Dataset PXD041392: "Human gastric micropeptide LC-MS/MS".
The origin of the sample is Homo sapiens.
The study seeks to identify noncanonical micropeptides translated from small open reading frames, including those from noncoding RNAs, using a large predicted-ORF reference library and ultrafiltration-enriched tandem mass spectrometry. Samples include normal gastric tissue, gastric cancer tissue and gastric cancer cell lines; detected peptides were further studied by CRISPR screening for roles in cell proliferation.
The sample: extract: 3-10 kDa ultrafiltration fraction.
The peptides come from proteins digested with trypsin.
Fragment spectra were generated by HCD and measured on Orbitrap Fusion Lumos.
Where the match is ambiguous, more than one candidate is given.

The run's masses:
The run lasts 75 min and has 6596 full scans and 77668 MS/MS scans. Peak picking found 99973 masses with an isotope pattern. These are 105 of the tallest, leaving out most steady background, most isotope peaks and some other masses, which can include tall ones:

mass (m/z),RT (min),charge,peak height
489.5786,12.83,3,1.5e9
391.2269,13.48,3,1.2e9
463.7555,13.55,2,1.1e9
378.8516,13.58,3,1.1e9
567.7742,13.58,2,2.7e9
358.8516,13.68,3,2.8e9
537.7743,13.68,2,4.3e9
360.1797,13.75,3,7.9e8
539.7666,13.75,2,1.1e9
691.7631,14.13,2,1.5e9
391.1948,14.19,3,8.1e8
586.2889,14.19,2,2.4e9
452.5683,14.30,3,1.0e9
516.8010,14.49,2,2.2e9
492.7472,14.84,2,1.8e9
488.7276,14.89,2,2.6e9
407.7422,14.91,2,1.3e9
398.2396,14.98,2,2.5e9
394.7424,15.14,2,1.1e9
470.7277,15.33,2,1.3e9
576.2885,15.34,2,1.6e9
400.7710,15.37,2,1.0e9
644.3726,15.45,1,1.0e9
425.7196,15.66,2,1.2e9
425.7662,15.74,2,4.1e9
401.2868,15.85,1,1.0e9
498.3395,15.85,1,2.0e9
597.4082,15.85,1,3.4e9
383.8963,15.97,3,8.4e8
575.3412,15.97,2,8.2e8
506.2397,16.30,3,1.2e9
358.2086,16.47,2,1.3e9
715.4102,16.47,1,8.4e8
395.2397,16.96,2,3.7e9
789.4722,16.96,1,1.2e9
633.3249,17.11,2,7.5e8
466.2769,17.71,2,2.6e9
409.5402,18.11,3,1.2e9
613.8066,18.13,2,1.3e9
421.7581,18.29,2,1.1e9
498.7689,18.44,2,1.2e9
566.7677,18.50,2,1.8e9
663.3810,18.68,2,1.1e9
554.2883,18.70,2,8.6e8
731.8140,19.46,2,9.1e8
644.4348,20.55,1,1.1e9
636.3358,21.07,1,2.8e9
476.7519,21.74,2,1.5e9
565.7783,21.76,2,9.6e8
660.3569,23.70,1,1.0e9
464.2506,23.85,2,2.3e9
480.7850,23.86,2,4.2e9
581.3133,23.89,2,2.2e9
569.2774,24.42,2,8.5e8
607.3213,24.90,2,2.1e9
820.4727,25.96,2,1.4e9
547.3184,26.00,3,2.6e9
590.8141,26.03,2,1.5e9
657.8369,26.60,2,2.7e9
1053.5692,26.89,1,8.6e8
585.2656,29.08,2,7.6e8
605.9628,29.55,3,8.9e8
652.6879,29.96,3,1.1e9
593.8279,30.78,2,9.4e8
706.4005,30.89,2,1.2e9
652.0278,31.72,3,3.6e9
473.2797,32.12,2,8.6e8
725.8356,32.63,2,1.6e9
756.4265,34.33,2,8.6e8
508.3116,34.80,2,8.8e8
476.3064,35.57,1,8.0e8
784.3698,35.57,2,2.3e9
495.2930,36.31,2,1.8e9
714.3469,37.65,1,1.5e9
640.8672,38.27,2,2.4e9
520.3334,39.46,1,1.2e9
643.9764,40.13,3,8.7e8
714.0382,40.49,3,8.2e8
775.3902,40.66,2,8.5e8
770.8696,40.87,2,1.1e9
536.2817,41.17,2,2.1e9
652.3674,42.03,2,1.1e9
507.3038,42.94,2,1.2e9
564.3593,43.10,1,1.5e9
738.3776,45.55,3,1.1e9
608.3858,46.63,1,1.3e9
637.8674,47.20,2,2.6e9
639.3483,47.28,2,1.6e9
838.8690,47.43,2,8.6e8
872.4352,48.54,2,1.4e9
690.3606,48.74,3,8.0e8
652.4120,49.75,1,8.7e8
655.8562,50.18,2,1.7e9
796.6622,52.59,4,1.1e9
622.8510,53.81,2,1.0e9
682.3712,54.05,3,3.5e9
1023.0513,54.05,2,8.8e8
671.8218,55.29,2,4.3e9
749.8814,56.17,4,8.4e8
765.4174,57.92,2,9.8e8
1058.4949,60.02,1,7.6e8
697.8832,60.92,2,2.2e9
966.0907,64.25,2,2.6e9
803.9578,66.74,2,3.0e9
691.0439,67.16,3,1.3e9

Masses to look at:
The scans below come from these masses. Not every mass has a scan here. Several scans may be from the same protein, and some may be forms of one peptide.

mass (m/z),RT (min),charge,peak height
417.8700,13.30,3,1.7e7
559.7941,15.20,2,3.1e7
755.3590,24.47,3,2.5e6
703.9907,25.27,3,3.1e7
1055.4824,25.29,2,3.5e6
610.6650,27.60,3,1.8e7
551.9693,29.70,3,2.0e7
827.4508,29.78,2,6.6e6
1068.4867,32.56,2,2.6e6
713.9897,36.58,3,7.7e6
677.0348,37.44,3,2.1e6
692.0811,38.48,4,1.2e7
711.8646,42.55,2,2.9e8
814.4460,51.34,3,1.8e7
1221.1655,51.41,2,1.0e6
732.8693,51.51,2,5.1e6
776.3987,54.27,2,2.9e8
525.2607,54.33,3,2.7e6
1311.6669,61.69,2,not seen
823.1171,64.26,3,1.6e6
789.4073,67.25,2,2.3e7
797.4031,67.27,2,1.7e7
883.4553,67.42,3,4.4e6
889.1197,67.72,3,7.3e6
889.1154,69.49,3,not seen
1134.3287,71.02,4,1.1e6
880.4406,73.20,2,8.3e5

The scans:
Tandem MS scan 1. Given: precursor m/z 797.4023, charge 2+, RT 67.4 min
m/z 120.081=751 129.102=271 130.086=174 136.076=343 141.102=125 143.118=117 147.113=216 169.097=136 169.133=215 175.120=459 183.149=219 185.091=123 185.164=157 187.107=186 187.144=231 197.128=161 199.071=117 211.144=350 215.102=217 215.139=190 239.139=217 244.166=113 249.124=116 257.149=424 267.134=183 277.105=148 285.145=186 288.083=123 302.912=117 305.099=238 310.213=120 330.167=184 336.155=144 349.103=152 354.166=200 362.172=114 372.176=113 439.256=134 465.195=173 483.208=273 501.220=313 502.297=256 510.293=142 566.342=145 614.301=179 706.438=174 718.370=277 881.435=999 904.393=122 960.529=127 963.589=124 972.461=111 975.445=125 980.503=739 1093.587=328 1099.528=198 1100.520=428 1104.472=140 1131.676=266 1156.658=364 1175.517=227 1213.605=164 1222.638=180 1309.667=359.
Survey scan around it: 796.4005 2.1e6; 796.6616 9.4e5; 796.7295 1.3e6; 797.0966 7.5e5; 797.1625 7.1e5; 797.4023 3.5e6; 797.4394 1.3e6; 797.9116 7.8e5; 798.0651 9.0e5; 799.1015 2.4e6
Putative IDs:
#1 [Acetyl]-ELSELVYTDVLDR - medium
Assignments: y1 at 175.120, y4 at 502.297, y6 at 718.370, y7 at 881.435, y8 at 980.503, y9 at 1093.587, y10 at 1222.638, y11 at 1309.667, b2 at 285.145, b3 at 372.176, b4 at 501.220, b5 at 614.301, b2-H2O at 267.134, b3-H2O at 354.166, b4-H2O at 483.208, a2 at 257.149, LSE internal at 330.167, immonium Y at 136.076

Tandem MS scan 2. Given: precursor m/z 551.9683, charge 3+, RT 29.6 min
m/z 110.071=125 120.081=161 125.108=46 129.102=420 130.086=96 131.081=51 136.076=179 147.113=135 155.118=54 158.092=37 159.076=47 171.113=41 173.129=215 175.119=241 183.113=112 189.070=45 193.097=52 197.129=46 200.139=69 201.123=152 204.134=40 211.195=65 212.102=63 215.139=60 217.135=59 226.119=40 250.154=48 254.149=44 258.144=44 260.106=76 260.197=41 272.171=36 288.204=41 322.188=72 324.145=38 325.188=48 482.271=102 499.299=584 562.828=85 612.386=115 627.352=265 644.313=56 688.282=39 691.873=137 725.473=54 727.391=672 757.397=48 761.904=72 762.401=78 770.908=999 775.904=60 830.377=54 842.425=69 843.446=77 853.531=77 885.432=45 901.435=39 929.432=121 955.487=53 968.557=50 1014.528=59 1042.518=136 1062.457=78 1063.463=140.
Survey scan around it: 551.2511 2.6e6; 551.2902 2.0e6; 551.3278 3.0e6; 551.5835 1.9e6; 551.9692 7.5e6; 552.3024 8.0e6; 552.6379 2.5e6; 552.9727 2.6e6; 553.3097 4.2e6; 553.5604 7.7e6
Putative IDs:
#1 LSAEERDQLLPNLR - high
Assignments: y1 at 175.119, y2 at 288.204, y4 at 499.299, y4 2+ at 250.154, y5 at 612.386, y6 at 725.473, y7 at 853.531, y8 at 968.557, y9 2+ at 562.828, y10 2+ at 627.352, y11 2+ at 691.873, y12 2+ at 727.391, y13 2+ at 770.908, b2 at 201.123, b8 at 929.432, b9 at 1042.518, y1-NH3 at 158.092, y4-NH3 at 482.271, y13-H2O 2+ at 761.904, y13-NH3 2+ at 762.401, b2-H2O at 183.113, b3-H2O at 254.149, a2 at 173.129, a8 at 901.435, a9 at 1014.528, SA-CO internal at 131.081, SA internal at 159.076, PN internal at 212.102, LPN internal at 325.188

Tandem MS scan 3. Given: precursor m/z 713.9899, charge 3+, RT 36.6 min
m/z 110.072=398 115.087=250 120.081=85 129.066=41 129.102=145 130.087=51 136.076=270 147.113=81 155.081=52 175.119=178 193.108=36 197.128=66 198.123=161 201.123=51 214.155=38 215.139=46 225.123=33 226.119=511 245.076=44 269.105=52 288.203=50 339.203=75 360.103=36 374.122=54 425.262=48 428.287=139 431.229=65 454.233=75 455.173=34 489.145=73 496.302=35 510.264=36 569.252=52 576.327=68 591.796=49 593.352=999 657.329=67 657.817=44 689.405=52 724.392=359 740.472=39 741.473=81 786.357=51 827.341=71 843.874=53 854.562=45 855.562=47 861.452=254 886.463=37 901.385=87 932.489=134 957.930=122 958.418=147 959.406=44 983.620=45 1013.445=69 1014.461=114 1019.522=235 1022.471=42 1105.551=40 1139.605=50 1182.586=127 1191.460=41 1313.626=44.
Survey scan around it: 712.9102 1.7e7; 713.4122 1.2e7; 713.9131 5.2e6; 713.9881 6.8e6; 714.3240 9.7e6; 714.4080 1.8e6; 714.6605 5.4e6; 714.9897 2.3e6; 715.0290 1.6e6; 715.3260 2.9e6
Putative IDs:
#1 PQLDDEEMYSAHMPAHLR - high
Assignments: y1 at 175.119, y2 at 288.203, y3 at 425.262, y4 at 496.302, y5 at 593.352, y6 at 724.392, y7 at 861.452, y7 2+ at 431.229, y8 at 932.489, y9 at 1019.522, y9 2+ at 510.264, y10 at 1182.586, y10 2+ at 591.796, y11 at 1313.626, y13 2+ at 786.357, y14 2+ at 843.874, y15 2+ at 901.385, y16 2+ at 957.930, b2 at 226.119, b3 at 339.203, b4 at 454.233, b5 at 569.252, b7 at 827.341, y5-NH3 at 576.327, y17-NH3 2+ at 1013.445, b10-NH3 at 1191.460, a2 at 198.123, DE internal at 245.076, HM internal at 269.105, DDE internal at 360.103, DEE internal at 374.122, DDEE internal at 489.145, immonium H at 110.072, immonium Y at 136.076

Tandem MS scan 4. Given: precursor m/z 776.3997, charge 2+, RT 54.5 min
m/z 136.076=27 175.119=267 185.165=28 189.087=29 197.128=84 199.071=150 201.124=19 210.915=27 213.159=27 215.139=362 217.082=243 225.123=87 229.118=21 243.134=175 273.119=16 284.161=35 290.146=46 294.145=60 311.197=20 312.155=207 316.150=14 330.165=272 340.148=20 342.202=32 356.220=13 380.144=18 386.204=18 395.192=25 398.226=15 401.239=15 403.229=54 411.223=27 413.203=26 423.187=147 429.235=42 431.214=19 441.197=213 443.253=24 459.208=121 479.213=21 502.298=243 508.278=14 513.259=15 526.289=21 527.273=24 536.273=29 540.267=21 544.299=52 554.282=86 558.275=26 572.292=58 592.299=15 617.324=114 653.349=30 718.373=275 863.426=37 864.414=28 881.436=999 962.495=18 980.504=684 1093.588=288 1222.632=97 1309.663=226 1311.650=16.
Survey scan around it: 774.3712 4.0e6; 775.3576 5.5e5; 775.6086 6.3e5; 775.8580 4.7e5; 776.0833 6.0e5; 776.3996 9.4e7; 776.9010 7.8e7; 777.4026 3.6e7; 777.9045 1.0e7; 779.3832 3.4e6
Putative IDs:
#1 ELSELVYTDVLDR - high
Assignments: y1 at 175.119, y2 at 290.146, y3 at 403.229, y4 at 502.298, y5 at 617.324, y6 at 718.373, y7 at 881.436, y8 at 980.504, y9 at 1093.588, y10 at 1222.632, y11 at 1309.663, b2 at 243.134, b3 at 330.165, b4 at 459.208, b5 at 572.292, y2-NH3 at 273.119, y3-NH3 at 386.204, y7-H2O at 863.426, y7-NH3 at 864.414, y8-H2O at 962.495, b2-H2O at 225.123, b3-H2O at 312.155, b4-H2O at 441.197, b5-H2O at 554.282, b6-H2O at 653.349, a2 at 215.139, a4 at 431.214, a5 at 544.299, LV-CO internal at 185.165, SE-CO internal at 189.087, SE-H2O internal at 199.071, LS internal at 201.124, LV internal at 213.159, SE internal at 217.082, LD internal at 229.118, TDV internal at 316.150, ELV internal at 342.202, YTD internal at 380.144, SELV internal at 429.235, VYTD internal at 479.213, immonium Y at 136.076

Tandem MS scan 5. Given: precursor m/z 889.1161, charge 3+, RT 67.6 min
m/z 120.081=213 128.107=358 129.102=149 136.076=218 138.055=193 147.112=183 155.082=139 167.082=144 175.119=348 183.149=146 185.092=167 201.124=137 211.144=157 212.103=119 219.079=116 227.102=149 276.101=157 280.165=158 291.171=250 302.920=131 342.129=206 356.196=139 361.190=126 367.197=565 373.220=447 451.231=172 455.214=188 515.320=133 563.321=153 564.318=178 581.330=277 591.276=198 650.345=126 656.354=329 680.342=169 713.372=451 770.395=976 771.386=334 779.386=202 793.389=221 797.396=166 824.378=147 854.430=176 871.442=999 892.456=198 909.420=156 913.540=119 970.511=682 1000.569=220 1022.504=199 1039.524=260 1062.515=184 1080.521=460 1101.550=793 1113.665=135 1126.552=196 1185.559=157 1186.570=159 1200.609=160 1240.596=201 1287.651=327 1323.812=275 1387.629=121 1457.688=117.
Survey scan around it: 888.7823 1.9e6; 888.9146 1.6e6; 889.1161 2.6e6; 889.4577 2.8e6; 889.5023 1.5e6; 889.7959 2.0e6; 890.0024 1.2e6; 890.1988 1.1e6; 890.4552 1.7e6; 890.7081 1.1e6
Putative IDs:
#1 [Carbamyl]-LTGPGLSEGPEPSISVMVTGGPWPTR - very low
Assignments: y1 at 175.119, y3 at 373.220, y5 at 656.354, y6 at 713.372, y7 at 770.395, y8 at 871.442, y9 at 970.511, y10 at 1101.550, y11 at 1200.609, y12 at 1287.651, y3-NH3 at 356.196, b5-H2O at 451.231, b6-H2O at 564.318, a1 at 129.102, GPG internal at 212.103

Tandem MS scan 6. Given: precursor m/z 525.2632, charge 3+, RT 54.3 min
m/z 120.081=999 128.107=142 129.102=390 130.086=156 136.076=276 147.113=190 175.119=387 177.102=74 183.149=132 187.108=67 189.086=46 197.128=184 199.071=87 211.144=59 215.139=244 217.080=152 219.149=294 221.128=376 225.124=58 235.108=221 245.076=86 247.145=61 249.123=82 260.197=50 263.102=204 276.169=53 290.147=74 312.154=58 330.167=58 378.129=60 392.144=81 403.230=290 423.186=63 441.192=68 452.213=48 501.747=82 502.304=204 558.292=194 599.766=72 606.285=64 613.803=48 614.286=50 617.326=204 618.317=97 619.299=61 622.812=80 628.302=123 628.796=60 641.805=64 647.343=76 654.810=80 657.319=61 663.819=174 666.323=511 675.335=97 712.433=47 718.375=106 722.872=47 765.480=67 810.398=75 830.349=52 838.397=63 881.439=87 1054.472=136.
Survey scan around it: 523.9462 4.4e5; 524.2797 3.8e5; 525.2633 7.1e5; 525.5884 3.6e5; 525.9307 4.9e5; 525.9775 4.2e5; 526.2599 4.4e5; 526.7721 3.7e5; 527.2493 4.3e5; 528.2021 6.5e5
Putative IDs: unknown

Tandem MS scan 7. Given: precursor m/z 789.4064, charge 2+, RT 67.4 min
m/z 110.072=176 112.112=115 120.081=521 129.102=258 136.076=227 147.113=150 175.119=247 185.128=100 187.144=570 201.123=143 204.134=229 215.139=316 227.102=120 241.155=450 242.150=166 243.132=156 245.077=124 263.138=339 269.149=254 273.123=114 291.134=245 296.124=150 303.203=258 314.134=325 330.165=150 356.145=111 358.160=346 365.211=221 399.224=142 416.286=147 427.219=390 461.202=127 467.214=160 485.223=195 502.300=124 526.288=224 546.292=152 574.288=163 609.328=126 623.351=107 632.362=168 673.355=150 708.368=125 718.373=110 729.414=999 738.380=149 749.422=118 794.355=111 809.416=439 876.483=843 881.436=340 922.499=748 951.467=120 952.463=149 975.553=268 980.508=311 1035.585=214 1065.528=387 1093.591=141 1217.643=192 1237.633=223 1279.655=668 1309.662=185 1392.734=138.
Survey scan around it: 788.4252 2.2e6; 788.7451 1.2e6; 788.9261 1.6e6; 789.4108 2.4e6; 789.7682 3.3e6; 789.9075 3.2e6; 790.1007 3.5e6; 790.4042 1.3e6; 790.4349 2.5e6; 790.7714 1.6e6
Against scan 4, the neutral mass is about 26.01 Da heavier. Recurring here: that scan's y1, y4, y6, y7, y8, y9 and y11. Shifted by that mass: that scan's b2 to 269.149, b4 to 485.223.
Putative IDs:
#1 [Delta:H(2)C(2)]-ELSELVYTDVLDR - fairly high
Assignments: y1 at 175.119, y4 at 502.300, y6 at 718.373, y7 at 881.436, y8 at 980.508, y9 at 1093.591, y11 at 1309.662, b2 at 269.149, b4 at 485.223, y2-NH3 at 273.123, b4-H2O at 467.214, a2 at 241.155, immonium Y at 136.076

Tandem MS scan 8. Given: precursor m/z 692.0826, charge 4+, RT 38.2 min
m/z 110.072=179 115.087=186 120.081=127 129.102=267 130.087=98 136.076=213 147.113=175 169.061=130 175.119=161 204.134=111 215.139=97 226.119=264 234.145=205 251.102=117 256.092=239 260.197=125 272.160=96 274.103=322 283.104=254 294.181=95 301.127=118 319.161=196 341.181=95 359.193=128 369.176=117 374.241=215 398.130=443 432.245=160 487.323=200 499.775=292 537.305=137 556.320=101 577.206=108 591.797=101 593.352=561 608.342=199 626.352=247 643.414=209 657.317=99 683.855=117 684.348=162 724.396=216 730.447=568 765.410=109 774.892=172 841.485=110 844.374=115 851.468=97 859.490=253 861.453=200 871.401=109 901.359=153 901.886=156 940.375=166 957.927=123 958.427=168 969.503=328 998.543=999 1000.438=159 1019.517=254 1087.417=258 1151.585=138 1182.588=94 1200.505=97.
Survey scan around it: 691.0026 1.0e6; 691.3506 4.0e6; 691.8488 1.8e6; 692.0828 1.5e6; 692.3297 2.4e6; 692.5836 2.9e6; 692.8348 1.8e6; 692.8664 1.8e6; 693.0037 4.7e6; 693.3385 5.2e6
Compared with scan 3, the neutral mass is about 625.35 Da heavier. Recurring here: that scan's y1, y5, y6, y7, y9, y10, y10 2+ and y16 2+. Moved by the same mass: scan 3's b2 to 851.468 (b9 here).
Putative IDs:
#1 APLTATAPQLDDEEMYSAHMPAHLR - fairly high
Assignments: y1 at 175.119, y5 at 593.352, y6 at 724.396, y7 at 861.453, y9 at 1019.517, y10 at 1182.588, y10 2+ at 591.797, y11 2+ at 657.317, y16 2+ at 957.927, b7 at 626.352, b9 at 851.468, b6-H2O at 537.305, b7-H2O at 608.342, ATAP internal at 341.181, immonium H at 110.072, immonium Y at 136.076, y16 2+ iso1 at 958.427

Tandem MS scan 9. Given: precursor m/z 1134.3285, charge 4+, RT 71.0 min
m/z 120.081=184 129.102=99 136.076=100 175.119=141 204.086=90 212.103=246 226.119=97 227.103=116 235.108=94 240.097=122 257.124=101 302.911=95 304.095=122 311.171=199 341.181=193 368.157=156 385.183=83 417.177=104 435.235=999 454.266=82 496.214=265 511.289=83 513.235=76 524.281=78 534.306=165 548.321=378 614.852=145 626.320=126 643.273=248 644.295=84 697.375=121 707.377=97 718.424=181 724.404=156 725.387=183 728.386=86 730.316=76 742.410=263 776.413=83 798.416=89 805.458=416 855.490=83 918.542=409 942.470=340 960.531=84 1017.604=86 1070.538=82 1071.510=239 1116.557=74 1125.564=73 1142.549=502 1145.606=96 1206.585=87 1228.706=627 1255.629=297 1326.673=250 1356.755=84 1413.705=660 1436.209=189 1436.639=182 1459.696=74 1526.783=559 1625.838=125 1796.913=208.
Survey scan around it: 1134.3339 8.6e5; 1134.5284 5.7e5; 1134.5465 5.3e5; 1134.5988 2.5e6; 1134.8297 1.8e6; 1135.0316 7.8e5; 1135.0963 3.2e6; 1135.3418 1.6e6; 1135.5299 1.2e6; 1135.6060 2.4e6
Putative IDs:
#1 [Gln->pyro-Glu]-QQQQFSSLDDKPQFPGASAEFIDKLEFIQPNVISGIPIYR - fairly high
Assignments: y1 at 175.119, y4 at 548.321, y6 at 718.424, y7 at 805.458, y8 at 918.542, y9 at 1017.604, y11 at 1228.706, y11 2+ at 614.852, y12 at 1356.755, b2 at 240.097, b3 at 368.157, b4 at 496.214, b6 at 730.316, b26 2+ at 1459.696, a2 at 212.103, PGA internal at 226.119, PNV internal at 311.171, DKP internal at 341.181, QQQ internal at 385.183, PNVIS internal at 511.289, immonium F at 120.081, immonium Y at 136.076

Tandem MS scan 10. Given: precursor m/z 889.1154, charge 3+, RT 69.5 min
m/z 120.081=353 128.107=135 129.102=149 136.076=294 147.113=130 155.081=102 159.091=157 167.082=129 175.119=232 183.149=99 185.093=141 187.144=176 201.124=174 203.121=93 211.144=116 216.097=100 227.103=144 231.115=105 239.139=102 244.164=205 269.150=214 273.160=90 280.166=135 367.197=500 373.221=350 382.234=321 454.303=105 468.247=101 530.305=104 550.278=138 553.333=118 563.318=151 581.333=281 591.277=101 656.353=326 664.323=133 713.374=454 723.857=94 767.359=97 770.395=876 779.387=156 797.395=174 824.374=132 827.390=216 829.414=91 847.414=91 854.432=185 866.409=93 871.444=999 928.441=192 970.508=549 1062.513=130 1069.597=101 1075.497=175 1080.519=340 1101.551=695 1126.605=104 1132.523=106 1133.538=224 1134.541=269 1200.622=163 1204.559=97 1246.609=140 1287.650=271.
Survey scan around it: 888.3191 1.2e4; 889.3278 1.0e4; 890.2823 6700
Putative IDs: unassigned

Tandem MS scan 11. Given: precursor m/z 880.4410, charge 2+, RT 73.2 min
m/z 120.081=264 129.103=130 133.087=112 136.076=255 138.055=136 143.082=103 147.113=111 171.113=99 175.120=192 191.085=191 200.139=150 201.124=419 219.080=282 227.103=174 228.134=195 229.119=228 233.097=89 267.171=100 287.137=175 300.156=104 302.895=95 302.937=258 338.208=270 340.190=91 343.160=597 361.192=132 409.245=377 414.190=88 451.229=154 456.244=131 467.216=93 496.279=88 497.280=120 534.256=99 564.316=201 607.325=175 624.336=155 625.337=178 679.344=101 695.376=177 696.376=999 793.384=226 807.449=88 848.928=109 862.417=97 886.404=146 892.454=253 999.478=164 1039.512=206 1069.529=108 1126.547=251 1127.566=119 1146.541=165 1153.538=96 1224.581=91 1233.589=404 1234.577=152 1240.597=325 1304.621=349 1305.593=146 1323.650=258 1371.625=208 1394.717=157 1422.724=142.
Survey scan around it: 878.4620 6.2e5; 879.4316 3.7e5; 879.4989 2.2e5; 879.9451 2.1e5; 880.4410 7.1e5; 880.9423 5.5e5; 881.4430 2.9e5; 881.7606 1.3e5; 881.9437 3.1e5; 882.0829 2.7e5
Putative IDs:
#1 DINLASFIEQVAVSMT plus a sodium ion in place of a proton (+21.982 Da), site not determined - fairly high
Assignments: y8 at 886.404, y9 at 999.478, y10 at 1146.541, y11 at 1233.589, y12 at 1304.621, b2 at 229.119, b3 at 343.160, b4 at 456.244, b10 at 1153.538, b12 at 1323.650, b13 at 1422.724, y2-H2O at 233.097, a2 at 201.124, immonium F at 120.081

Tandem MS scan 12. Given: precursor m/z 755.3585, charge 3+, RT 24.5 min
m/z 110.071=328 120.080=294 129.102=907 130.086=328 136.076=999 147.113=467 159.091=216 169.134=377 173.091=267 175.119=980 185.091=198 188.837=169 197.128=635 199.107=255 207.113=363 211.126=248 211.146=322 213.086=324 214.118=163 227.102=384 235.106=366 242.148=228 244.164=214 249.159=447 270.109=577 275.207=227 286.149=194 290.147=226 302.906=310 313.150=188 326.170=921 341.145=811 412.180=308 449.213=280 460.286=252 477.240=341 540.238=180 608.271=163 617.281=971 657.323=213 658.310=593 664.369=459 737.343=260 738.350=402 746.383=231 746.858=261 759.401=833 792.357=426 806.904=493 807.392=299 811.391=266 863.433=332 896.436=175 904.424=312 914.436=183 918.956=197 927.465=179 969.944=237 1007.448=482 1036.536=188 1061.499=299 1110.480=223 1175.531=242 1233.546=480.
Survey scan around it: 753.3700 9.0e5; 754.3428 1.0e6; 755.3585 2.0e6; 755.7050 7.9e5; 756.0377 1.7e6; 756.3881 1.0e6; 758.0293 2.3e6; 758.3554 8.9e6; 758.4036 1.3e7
Putative IDs:
#1 [Delta:H(2)C(2)]-LGEMWNNTAADDKQPYEKK - low
Assignments: y1 at 147.113, y2 at 275.207, y5 at 664.369, y14 2+ at 811.391, y15 2+ at 904.424, y16 2+ at 969.944, b2 at 197.128, b3 at 326.170, y1-H2O at 129.102, y1-NH3 at 130.086, b14-NH3 2+ at 792.357, a2 at 169.134, immonium Y at 136.076, immonium W at 159.091

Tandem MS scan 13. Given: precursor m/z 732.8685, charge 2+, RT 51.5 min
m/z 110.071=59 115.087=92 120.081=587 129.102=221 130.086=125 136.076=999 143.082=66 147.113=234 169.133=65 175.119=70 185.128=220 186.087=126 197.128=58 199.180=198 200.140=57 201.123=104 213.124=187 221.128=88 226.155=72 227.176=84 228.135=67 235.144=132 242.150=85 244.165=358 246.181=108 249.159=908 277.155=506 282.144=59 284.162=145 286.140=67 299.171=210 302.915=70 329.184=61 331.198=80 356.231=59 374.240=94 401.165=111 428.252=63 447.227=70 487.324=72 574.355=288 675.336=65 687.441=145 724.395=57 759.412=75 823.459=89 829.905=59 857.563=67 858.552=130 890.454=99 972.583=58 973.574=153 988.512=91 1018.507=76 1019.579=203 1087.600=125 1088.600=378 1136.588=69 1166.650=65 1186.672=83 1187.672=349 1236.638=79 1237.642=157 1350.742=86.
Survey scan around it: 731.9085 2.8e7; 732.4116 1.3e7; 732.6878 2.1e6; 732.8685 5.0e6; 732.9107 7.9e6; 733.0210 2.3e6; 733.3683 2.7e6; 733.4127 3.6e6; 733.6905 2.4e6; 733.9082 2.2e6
Putative IDs:
#1 [Acetyl]-AVAYQMWQNLAK - medium
Assignments: y1 at 147.113, y6 at 759.412, y7 at 890.454, y8 at 1018.507, b2 at 213.124, b3 at 284.162, b4 at 447.227, y1-H2O at 129.102, y1-NH3 at 130.086, y2-H2O at 200.140, y2-NH3 at 201.123, y4-NH3 at 428.252, a2 at 185.128, NLA internal at 299.171, immonium Y at 136.076

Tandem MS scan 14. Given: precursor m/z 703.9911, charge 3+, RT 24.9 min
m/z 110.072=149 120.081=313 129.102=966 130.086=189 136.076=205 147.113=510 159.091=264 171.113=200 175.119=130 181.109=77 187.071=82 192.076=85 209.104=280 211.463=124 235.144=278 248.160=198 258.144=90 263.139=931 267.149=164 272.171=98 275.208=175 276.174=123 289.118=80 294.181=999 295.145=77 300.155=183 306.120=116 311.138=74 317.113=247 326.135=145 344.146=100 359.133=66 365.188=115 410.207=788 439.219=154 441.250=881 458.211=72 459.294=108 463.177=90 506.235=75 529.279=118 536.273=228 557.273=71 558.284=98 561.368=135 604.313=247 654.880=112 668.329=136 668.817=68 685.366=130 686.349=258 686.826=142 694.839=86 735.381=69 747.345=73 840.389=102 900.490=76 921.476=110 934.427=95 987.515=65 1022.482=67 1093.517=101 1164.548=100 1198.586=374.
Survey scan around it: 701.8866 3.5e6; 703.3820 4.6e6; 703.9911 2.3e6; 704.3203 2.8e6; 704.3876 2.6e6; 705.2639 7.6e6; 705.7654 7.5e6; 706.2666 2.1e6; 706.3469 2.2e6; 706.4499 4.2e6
Putative IDs:
#1 LGEMWNNTAADDKQPYEK - high
Assignments: y1 at 147.113, y3 at 439.219, y4 at 536.273, y8 at 1022.482, y9 at 1093.517, y10 at 1164.548, y13 2+ at 747.345, y14 2+ at 840.389, b2 at 171.113, b3 at 300.155, y1-H2O at 129.102, y1-NH3 at 130.086, y2-H2O at 258.144, immonium Y at 136.076, immonium W at 159.091

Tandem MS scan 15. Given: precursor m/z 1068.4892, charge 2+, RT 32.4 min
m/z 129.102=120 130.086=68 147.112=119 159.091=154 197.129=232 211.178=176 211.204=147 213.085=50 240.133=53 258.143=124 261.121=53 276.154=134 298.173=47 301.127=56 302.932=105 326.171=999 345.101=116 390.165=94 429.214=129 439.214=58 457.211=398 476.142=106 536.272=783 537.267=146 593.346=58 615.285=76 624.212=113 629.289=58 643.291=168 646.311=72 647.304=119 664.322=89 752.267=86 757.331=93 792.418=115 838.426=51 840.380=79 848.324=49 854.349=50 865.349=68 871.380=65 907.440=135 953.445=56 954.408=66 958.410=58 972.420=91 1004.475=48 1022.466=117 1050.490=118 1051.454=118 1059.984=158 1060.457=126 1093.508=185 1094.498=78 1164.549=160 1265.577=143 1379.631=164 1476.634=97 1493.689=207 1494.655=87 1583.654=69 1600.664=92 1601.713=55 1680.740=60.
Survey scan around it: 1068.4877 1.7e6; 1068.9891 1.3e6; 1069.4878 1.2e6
Against scan 14, the neutral mass is about 26.01 Da heavier. Recurring here: scan 14's y1, y3, y4, y8, y9, y10 and y14 2+. Shifted by that mass: scan 14's b2 to 197.129, b3 to 326.171.
Putative IDs:
#1 [Delta:H(2)C(2)]-LGEMWNNTAADDKQPYEK - fairly high
Assignments: y1 at 147.112, y2 at 276.154, y3 at 439.214, y4 at 536.272, y5 at 664.322, y6 at 792.418, y7 at 907.440, y8 at 1022.466, y9 at 1093.508, y10 at 1164.549, y11 at 1265.577, y12 at 1379.631, y13 at 1493.689, y14 2+ at 840.380, b2 at 197.129, b3 at 326.171, b4 at 457.211, b5 at 643.291, b6 at 757.331, b7 at 871.380, b8 at 972.420, y1-H2O at 129.102, y1-NH3 at 130.086, y2-H2O at 258.143, y5-H2O at 646.311, y5-NH3 at 647.304, y8-H2O at 1004.475, y13-NH3 at 1476.634, b7-NH3 at 854.349, b8-H2O at 954.408, b14-NH3 at 1583.654, b15-NH3 at 1680.740, a3 at 298.173, a4 at 429.214, p-NH3 2+ at 1059.984, PY internal at 261.121, WN internal at 301.127, PYE internal at 390.165, immonium W at 159.091

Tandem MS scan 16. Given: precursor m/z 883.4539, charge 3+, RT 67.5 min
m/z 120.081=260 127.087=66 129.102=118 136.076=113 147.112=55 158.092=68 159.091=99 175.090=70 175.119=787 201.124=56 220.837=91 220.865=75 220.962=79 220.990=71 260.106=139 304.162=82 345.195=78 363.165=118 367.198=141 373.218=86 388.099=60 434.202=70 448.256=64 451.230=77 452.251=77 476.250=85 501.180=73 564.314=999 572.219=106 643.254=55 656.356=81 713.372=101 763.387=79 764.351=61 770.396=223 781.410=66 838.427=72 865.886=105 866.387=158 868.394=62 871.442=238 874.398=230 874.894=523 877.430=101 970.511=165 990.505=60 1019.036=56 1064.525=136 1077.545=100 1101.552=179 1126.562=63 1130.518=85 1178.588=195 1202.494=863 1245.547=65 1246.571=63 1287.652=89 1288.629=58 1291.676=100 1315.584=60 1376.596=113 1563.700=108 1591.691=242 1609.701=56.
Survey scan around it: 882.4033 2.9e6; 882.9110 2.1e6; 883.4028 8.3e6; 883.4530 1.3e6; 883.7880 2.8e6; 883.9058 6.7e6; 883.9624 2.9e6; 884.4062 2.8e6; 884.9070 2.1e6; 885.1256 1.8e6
Putative IDs:
#1 [Delta:H(2)C(2)]-LTGPGLSEGPEPSISVMVTGGPWPTR - medium
Assignments: y1 at 175.119, y3 at 373.218, y5 at 656.356, y6 at 713.372, y7 at 770.396, y8 at 871.442, y9 at 970.511, y10 at 1101.552, y12 at 1287.652, b5 at 452.251, b8 at 781.410, b9 at 838.427, b11 at 1064.525, y1-NH3 at 158.092, immonium W at 159.091

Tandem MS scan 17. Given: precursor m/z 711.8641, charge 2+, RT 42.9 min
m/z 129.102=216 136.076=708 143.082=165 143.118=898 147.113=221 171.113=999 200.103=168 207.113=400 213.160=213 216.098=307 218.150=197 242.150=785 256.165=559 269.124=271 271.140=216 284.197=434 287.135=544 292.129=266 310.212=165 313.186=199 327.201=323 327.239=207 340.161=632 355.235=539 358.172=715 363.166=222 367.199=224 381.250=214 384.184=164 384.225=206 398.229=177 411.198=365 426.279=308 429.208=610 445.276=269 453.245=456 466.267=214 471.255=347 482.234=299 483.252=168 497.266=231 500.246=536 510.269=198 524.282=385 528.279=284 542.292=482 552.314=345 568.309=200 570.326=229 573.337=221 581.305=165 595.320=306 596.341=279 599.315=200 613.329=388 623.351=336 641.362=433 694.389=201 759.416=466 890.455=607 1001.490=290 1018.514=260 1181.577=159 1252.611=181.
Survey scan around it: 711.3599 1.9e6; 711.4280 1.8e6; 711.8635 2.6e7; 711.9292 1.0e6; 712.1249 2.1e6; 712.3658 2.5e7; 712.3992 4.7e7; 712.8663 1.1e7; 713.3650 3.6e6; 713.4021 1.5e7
Putative IDs:
#1 AVAYQMWQNLAK - high
Assignments: y1 at 147.113, y2 at 218.150, y4 at 445.276, y5 at 573.337, y6 at 759.416, y7 at 890.455, y8 at 1018.514, y9 at 1181.577, y10 at 1252.611, b2 at 171.113, b3 at 242.150, y1-H2O at 129.102, y8-NH3 at 1001.490, a2 at 143.118, AYQ internal at 363.166, immonium Y at 136.076

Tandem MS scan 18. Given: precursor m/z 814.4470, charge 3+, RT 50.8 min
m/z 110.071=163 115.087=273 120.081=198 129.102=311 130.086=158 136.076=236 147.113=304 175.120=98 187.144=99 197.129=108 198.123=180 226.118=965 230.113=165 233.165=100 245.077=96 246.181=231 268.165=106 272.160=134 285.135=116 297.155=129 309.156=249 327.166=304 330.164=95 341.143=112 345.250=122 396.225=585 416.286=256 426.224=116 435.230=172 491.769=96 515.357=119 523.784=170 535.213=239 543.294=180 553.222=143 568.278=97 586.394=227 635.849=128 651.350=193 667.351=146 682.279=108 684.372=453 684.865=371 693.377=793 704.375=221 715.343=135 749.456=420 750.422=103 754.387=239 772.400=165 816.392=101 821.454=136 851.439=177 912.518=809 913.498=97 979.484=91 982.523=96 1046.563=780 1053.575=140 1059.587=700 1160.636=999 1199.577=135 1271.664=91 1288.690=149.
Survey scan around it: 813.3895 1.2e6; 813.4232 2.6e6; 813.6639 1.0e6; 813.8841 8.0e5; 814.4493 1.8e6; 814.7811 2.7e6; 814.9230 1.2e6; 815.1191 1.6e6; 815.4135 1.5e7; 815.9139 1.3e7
Putative IDs:
#1 HFVTISSPLATQIPQAVGAAYAAK - fairly high
Assignments: y1 at 147.113, y7 at 651.350, y8 at 750.422, y9 at 821.454, y11 at 1046.563, y11 2+ at 523.784, b2 at 285.135, b7 at 772.400, b8 2+ at 435.230, b9 at 982.523, b9 2+ at 491.769, b10 at 1053.575, y1-H2O at 129.102, y1-NH3 at 130.086, y3-NH3 at 272.160, y13-NH3 2+ at 635.849, y19-H2O 2+ at 913.498, b6-H2O at 667.351, b7-H2O at 754.387, b8-H2O at 851.439, b8-H2O 2+ at 426.224, PQA internal at 297.155, PQAV internal at 396.225, immonium H at 110.071, immonium F at 120.081, immonium Y at 136.076
Another precursor seems to contribute: EDPQTFYYAVAVVK/2 at m/z 815.41, with b2 at 245.077, y2 at 246.181, y3 at 345.250, y4 at 416.286, y5 at 515.357, y6 at 586.394, y7 at 749.456, y8 at 912.518, y9 at 1059.587, y10 at 1160.636, y11 at 1288.690

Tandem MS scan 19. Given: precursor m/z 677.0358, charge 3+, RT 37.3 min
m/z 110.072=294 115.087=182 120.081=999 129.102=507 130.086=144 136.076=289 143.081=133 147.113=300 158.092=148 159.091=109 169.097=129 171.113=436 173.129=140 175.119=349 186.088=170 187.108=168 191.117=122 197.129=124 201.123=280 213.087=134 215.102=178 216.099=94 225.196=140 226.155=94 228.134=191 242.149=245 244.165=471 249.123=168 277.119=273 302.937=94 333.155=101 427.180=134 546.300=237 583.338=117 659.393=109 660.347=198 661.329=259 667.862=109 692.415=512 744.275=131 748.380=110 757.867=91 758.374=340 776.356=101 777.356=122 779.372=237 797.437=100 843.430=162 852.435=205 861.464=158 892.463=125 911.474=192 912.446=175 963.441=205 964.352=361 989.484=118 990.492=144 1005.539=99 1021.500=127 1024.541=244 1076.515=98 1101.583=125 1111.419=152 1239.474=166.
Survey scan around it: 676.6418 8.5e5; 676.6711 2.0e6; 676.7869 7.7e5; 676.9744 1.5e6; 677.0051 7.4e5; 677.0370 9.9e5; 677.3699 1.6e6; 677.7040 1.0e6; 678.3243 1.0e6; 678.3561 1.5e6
Putative IDs:
#1 SIFHQLANLPTDPPTIHK - fairly high
Assignments: y1 at 147.113, y6 at 692.415, y9 at 1005.539, b2 at 201.123, b7 at 797.437, b8 at 911.474, y1-H2O at 129.102, y1-NH3 at 130.086, y10-NH3 at 1101.583, b12-H2O 2+ at 660.347, a2 at 173.129, PPTIH internal at 546.300, immonium H at 110.072, immonium F at 120.081

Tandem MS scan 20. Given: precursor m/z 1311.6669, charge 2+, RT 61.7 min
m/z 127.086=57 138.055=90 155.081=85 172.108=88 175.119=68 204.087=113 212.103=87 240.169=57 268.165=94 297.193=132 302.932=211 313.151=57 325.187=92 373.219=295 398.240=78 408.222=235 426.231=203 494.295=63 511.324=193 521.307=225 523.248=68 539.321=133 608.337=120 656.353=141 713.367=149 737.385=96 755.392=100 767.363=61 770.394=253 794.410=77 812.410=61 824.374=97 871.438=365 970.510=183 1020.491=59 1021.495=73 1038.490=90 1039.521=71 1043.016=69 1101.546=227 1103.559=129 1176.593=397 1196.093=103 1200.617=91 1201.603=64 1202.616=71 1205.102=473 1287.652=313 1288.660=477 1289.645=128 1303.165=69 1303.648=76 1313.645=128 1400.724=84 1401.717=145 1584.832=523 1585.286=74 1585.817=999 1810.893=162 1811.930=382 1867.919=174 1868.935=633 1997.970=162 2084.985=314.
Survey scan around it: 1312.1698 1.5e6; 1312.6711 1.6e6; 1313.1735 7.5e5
Putative IDs:
#1 LTGPGLSEGPEPSISVMVTGGPWPTR - high
Assignments: y1 at 175.119, y3 at 373.219, y5 at 656.353, y6 at 713.367, y7 at 770.394, y8 at 871.438, y9 at 970.510, y10 at 1101.546, y11 at 1200.617, y12 at 1287.652, y13 at 1400.724, y15 at 1584.832, y17 at 1810.893, y18 at 1867.919, b5 at 426.231, b6 at 539.321, b8 at 755.392, b9 at 812.410, b11 at 1038.490, y24-NH3 2+ at 1196.093, b5-H2O at 408.222, b6-H2O at 521.307, b7-H2O at 608.337, b8-H2O at 737.385, b9-H2O at 794.410, b11-H2O at 1020.491, a5 at 398.240, a6 at 511.324, p-NH3 2+ at 1303.165, GP-CO internal at 127.086, GP internal at 155.081, GPG internal at 212.103, PGL internal at 268.165, TGPG internal at 313.151, GPGL internal at 325.187, b11-H2O iso1 at 1021.495, y12 iso1 at 1288.660

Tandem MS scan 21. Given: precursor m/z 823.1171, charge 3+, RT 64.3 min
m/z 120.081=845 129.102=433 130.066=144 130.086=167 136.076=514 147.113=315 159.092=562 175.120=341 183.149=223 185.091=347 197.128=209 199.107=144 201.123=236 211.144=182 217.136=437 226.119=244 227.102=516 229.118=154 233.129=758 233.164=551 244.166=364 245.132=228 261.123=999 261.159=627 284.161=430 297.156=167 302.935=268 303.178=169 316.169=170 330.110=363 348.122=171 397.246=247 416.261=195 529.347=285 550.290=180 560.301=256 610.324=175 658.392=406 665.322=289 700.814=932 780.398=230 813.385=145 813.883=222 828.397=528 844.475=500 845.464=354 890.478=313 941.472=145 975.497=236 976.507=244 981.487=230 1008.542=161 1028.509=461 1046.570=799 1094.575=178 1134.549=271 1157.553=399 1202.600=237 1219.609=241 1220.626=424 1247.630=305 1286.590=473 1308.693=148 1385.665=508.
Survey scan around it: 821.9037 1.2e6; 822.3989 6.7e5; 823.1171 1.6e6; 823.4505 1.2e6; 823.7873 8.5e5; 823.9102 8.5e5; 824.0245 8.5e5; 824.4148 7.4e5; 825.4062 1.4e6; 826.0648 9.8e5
Putative IDs:
#1 [Delta:H(2)C(2)]-HFVTISSPLATQIPQAVGAAYAAK - very low
Assignments: y1 at 147.113, y11 at 1046.570, b9 at 1008.542, b12 at 1308.693, y1-H2O at 129.102, y1-NH3 at 130.086, y2-NH3 at 201.123, b7-H2O at 780.398, immonium F at 120.081, immonium Y at 136.076

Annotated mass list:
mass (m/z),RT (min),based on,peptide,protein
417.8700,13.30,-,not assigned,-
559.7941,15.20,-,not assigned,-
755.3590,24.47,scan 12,[Delta:H(2)C(2)]-LGEMWNNTAADDKQPYEKK (only a guess),"HMGB1, if the peptide is right"
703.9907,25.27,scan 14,LGEMWNNTAADDKQPYEK,HMGB1
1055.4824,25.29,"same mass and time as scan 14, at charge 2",LGEMWNNTAADDKQPYEK,HMGB1
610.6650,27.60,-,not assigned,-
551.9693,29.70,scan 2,LSAEERDQLLPNLR,PCBD1
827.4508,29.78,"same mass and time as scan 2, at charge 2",LSAEERDQLLPNLR,PCBD1
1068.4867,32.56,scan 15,[Delta:H(2)C(2)]-LGEMWNNTAADDKQPYEK,HMGB1
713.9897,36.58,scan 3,PQLDDEEMYSAHMPAHLR,MZB1
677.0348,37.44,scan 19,SIFHQLANLPTDPPTIHK,HID1
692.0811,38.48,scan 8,APLTATAPQLDDEEMYSAHMPAHLR,MZB1
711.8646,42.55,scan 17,AVAYQMWQNLAK,MZB1
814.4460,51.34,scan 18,HFVTISSPLATQIPQAVGAAYAAK,BCKDHA
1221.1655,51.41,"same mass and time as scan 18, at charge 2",HFVTISSPLATQIPQAVGAAYAAK,BCKDHA
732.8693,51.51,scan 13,[Acetyl]-AVAYQMWQNLAK (uncertain),"MZB1, if the peptide is right"
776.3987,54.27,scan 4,ELSELVYTDVLDR,MZB1
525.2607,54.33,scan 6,not assigned,-
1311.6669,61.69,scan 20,LTGPGLSEGPEPSISVMVTGGPWPTR,MZB1
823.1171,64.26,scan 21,[Delta:H(2)C(2)]-HFVTISSPLATQIPQAVGAAYAAK (only a guess),"BCKDHA, if the peptide is right"
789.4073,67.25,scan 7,[Delta:H(2)C(2)]-ELSELVYTDVLDR,MZB1
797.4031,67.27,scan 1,[Acetyl]-ELSELVYTDVLDR (uncertain),"MZB1, if the peptide is right"
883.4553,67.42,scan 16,[Delta:H(2)C(2)]-LTGPGLSEGPEPSISVMVTGGPWPTR (uncertain),"MZB1, if the peptide is right"
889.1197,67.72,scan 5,[Carbamyl]-LTGPGLSEGPEPSISVMVTGGPWPTR (only a guess),"MZB1, if the peptide is right"
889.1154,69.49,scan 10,not assigned,-
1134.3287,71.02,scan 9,[Gln->pyro-Glu]-QQQQFSSLDDKPQFPGASAEFIDKLEFIQPNVISGIPIYR,BCKDHA
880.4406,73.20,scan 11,"DINLASFIEQVAVSMT plus a sodium ion in place of a proton (+21.982 Da), site not determined",PCBD1

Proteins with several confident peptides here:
- Scans 2 and 11: 2 peptides of Pterin-4-alpha-carbinolamine dehydratase (PCBD1, P61457). These scans cover residues 8-21 and 89-104 of its 104 residues.
- Scans 3, 4, 7, 8, 17 and 20: 5 peptides of Marginal zone B- and B1-cell-specific protein (MZB1, Q8WU39). These scans cover residues 25-49, 55-66, 81-93 and 113-138 of its 189 residues. Scans 1, 5, 13 and 16 may belong here too.
- Scans 9 and 18: 2 peptides of 2-oxoisovalerate dehydrogenase subunit alpha, mitochondrial (BCKDHA, P12694). These scans cover residues 41-80 and 201-224 of its 445 residues. Scan 21 may belong here too.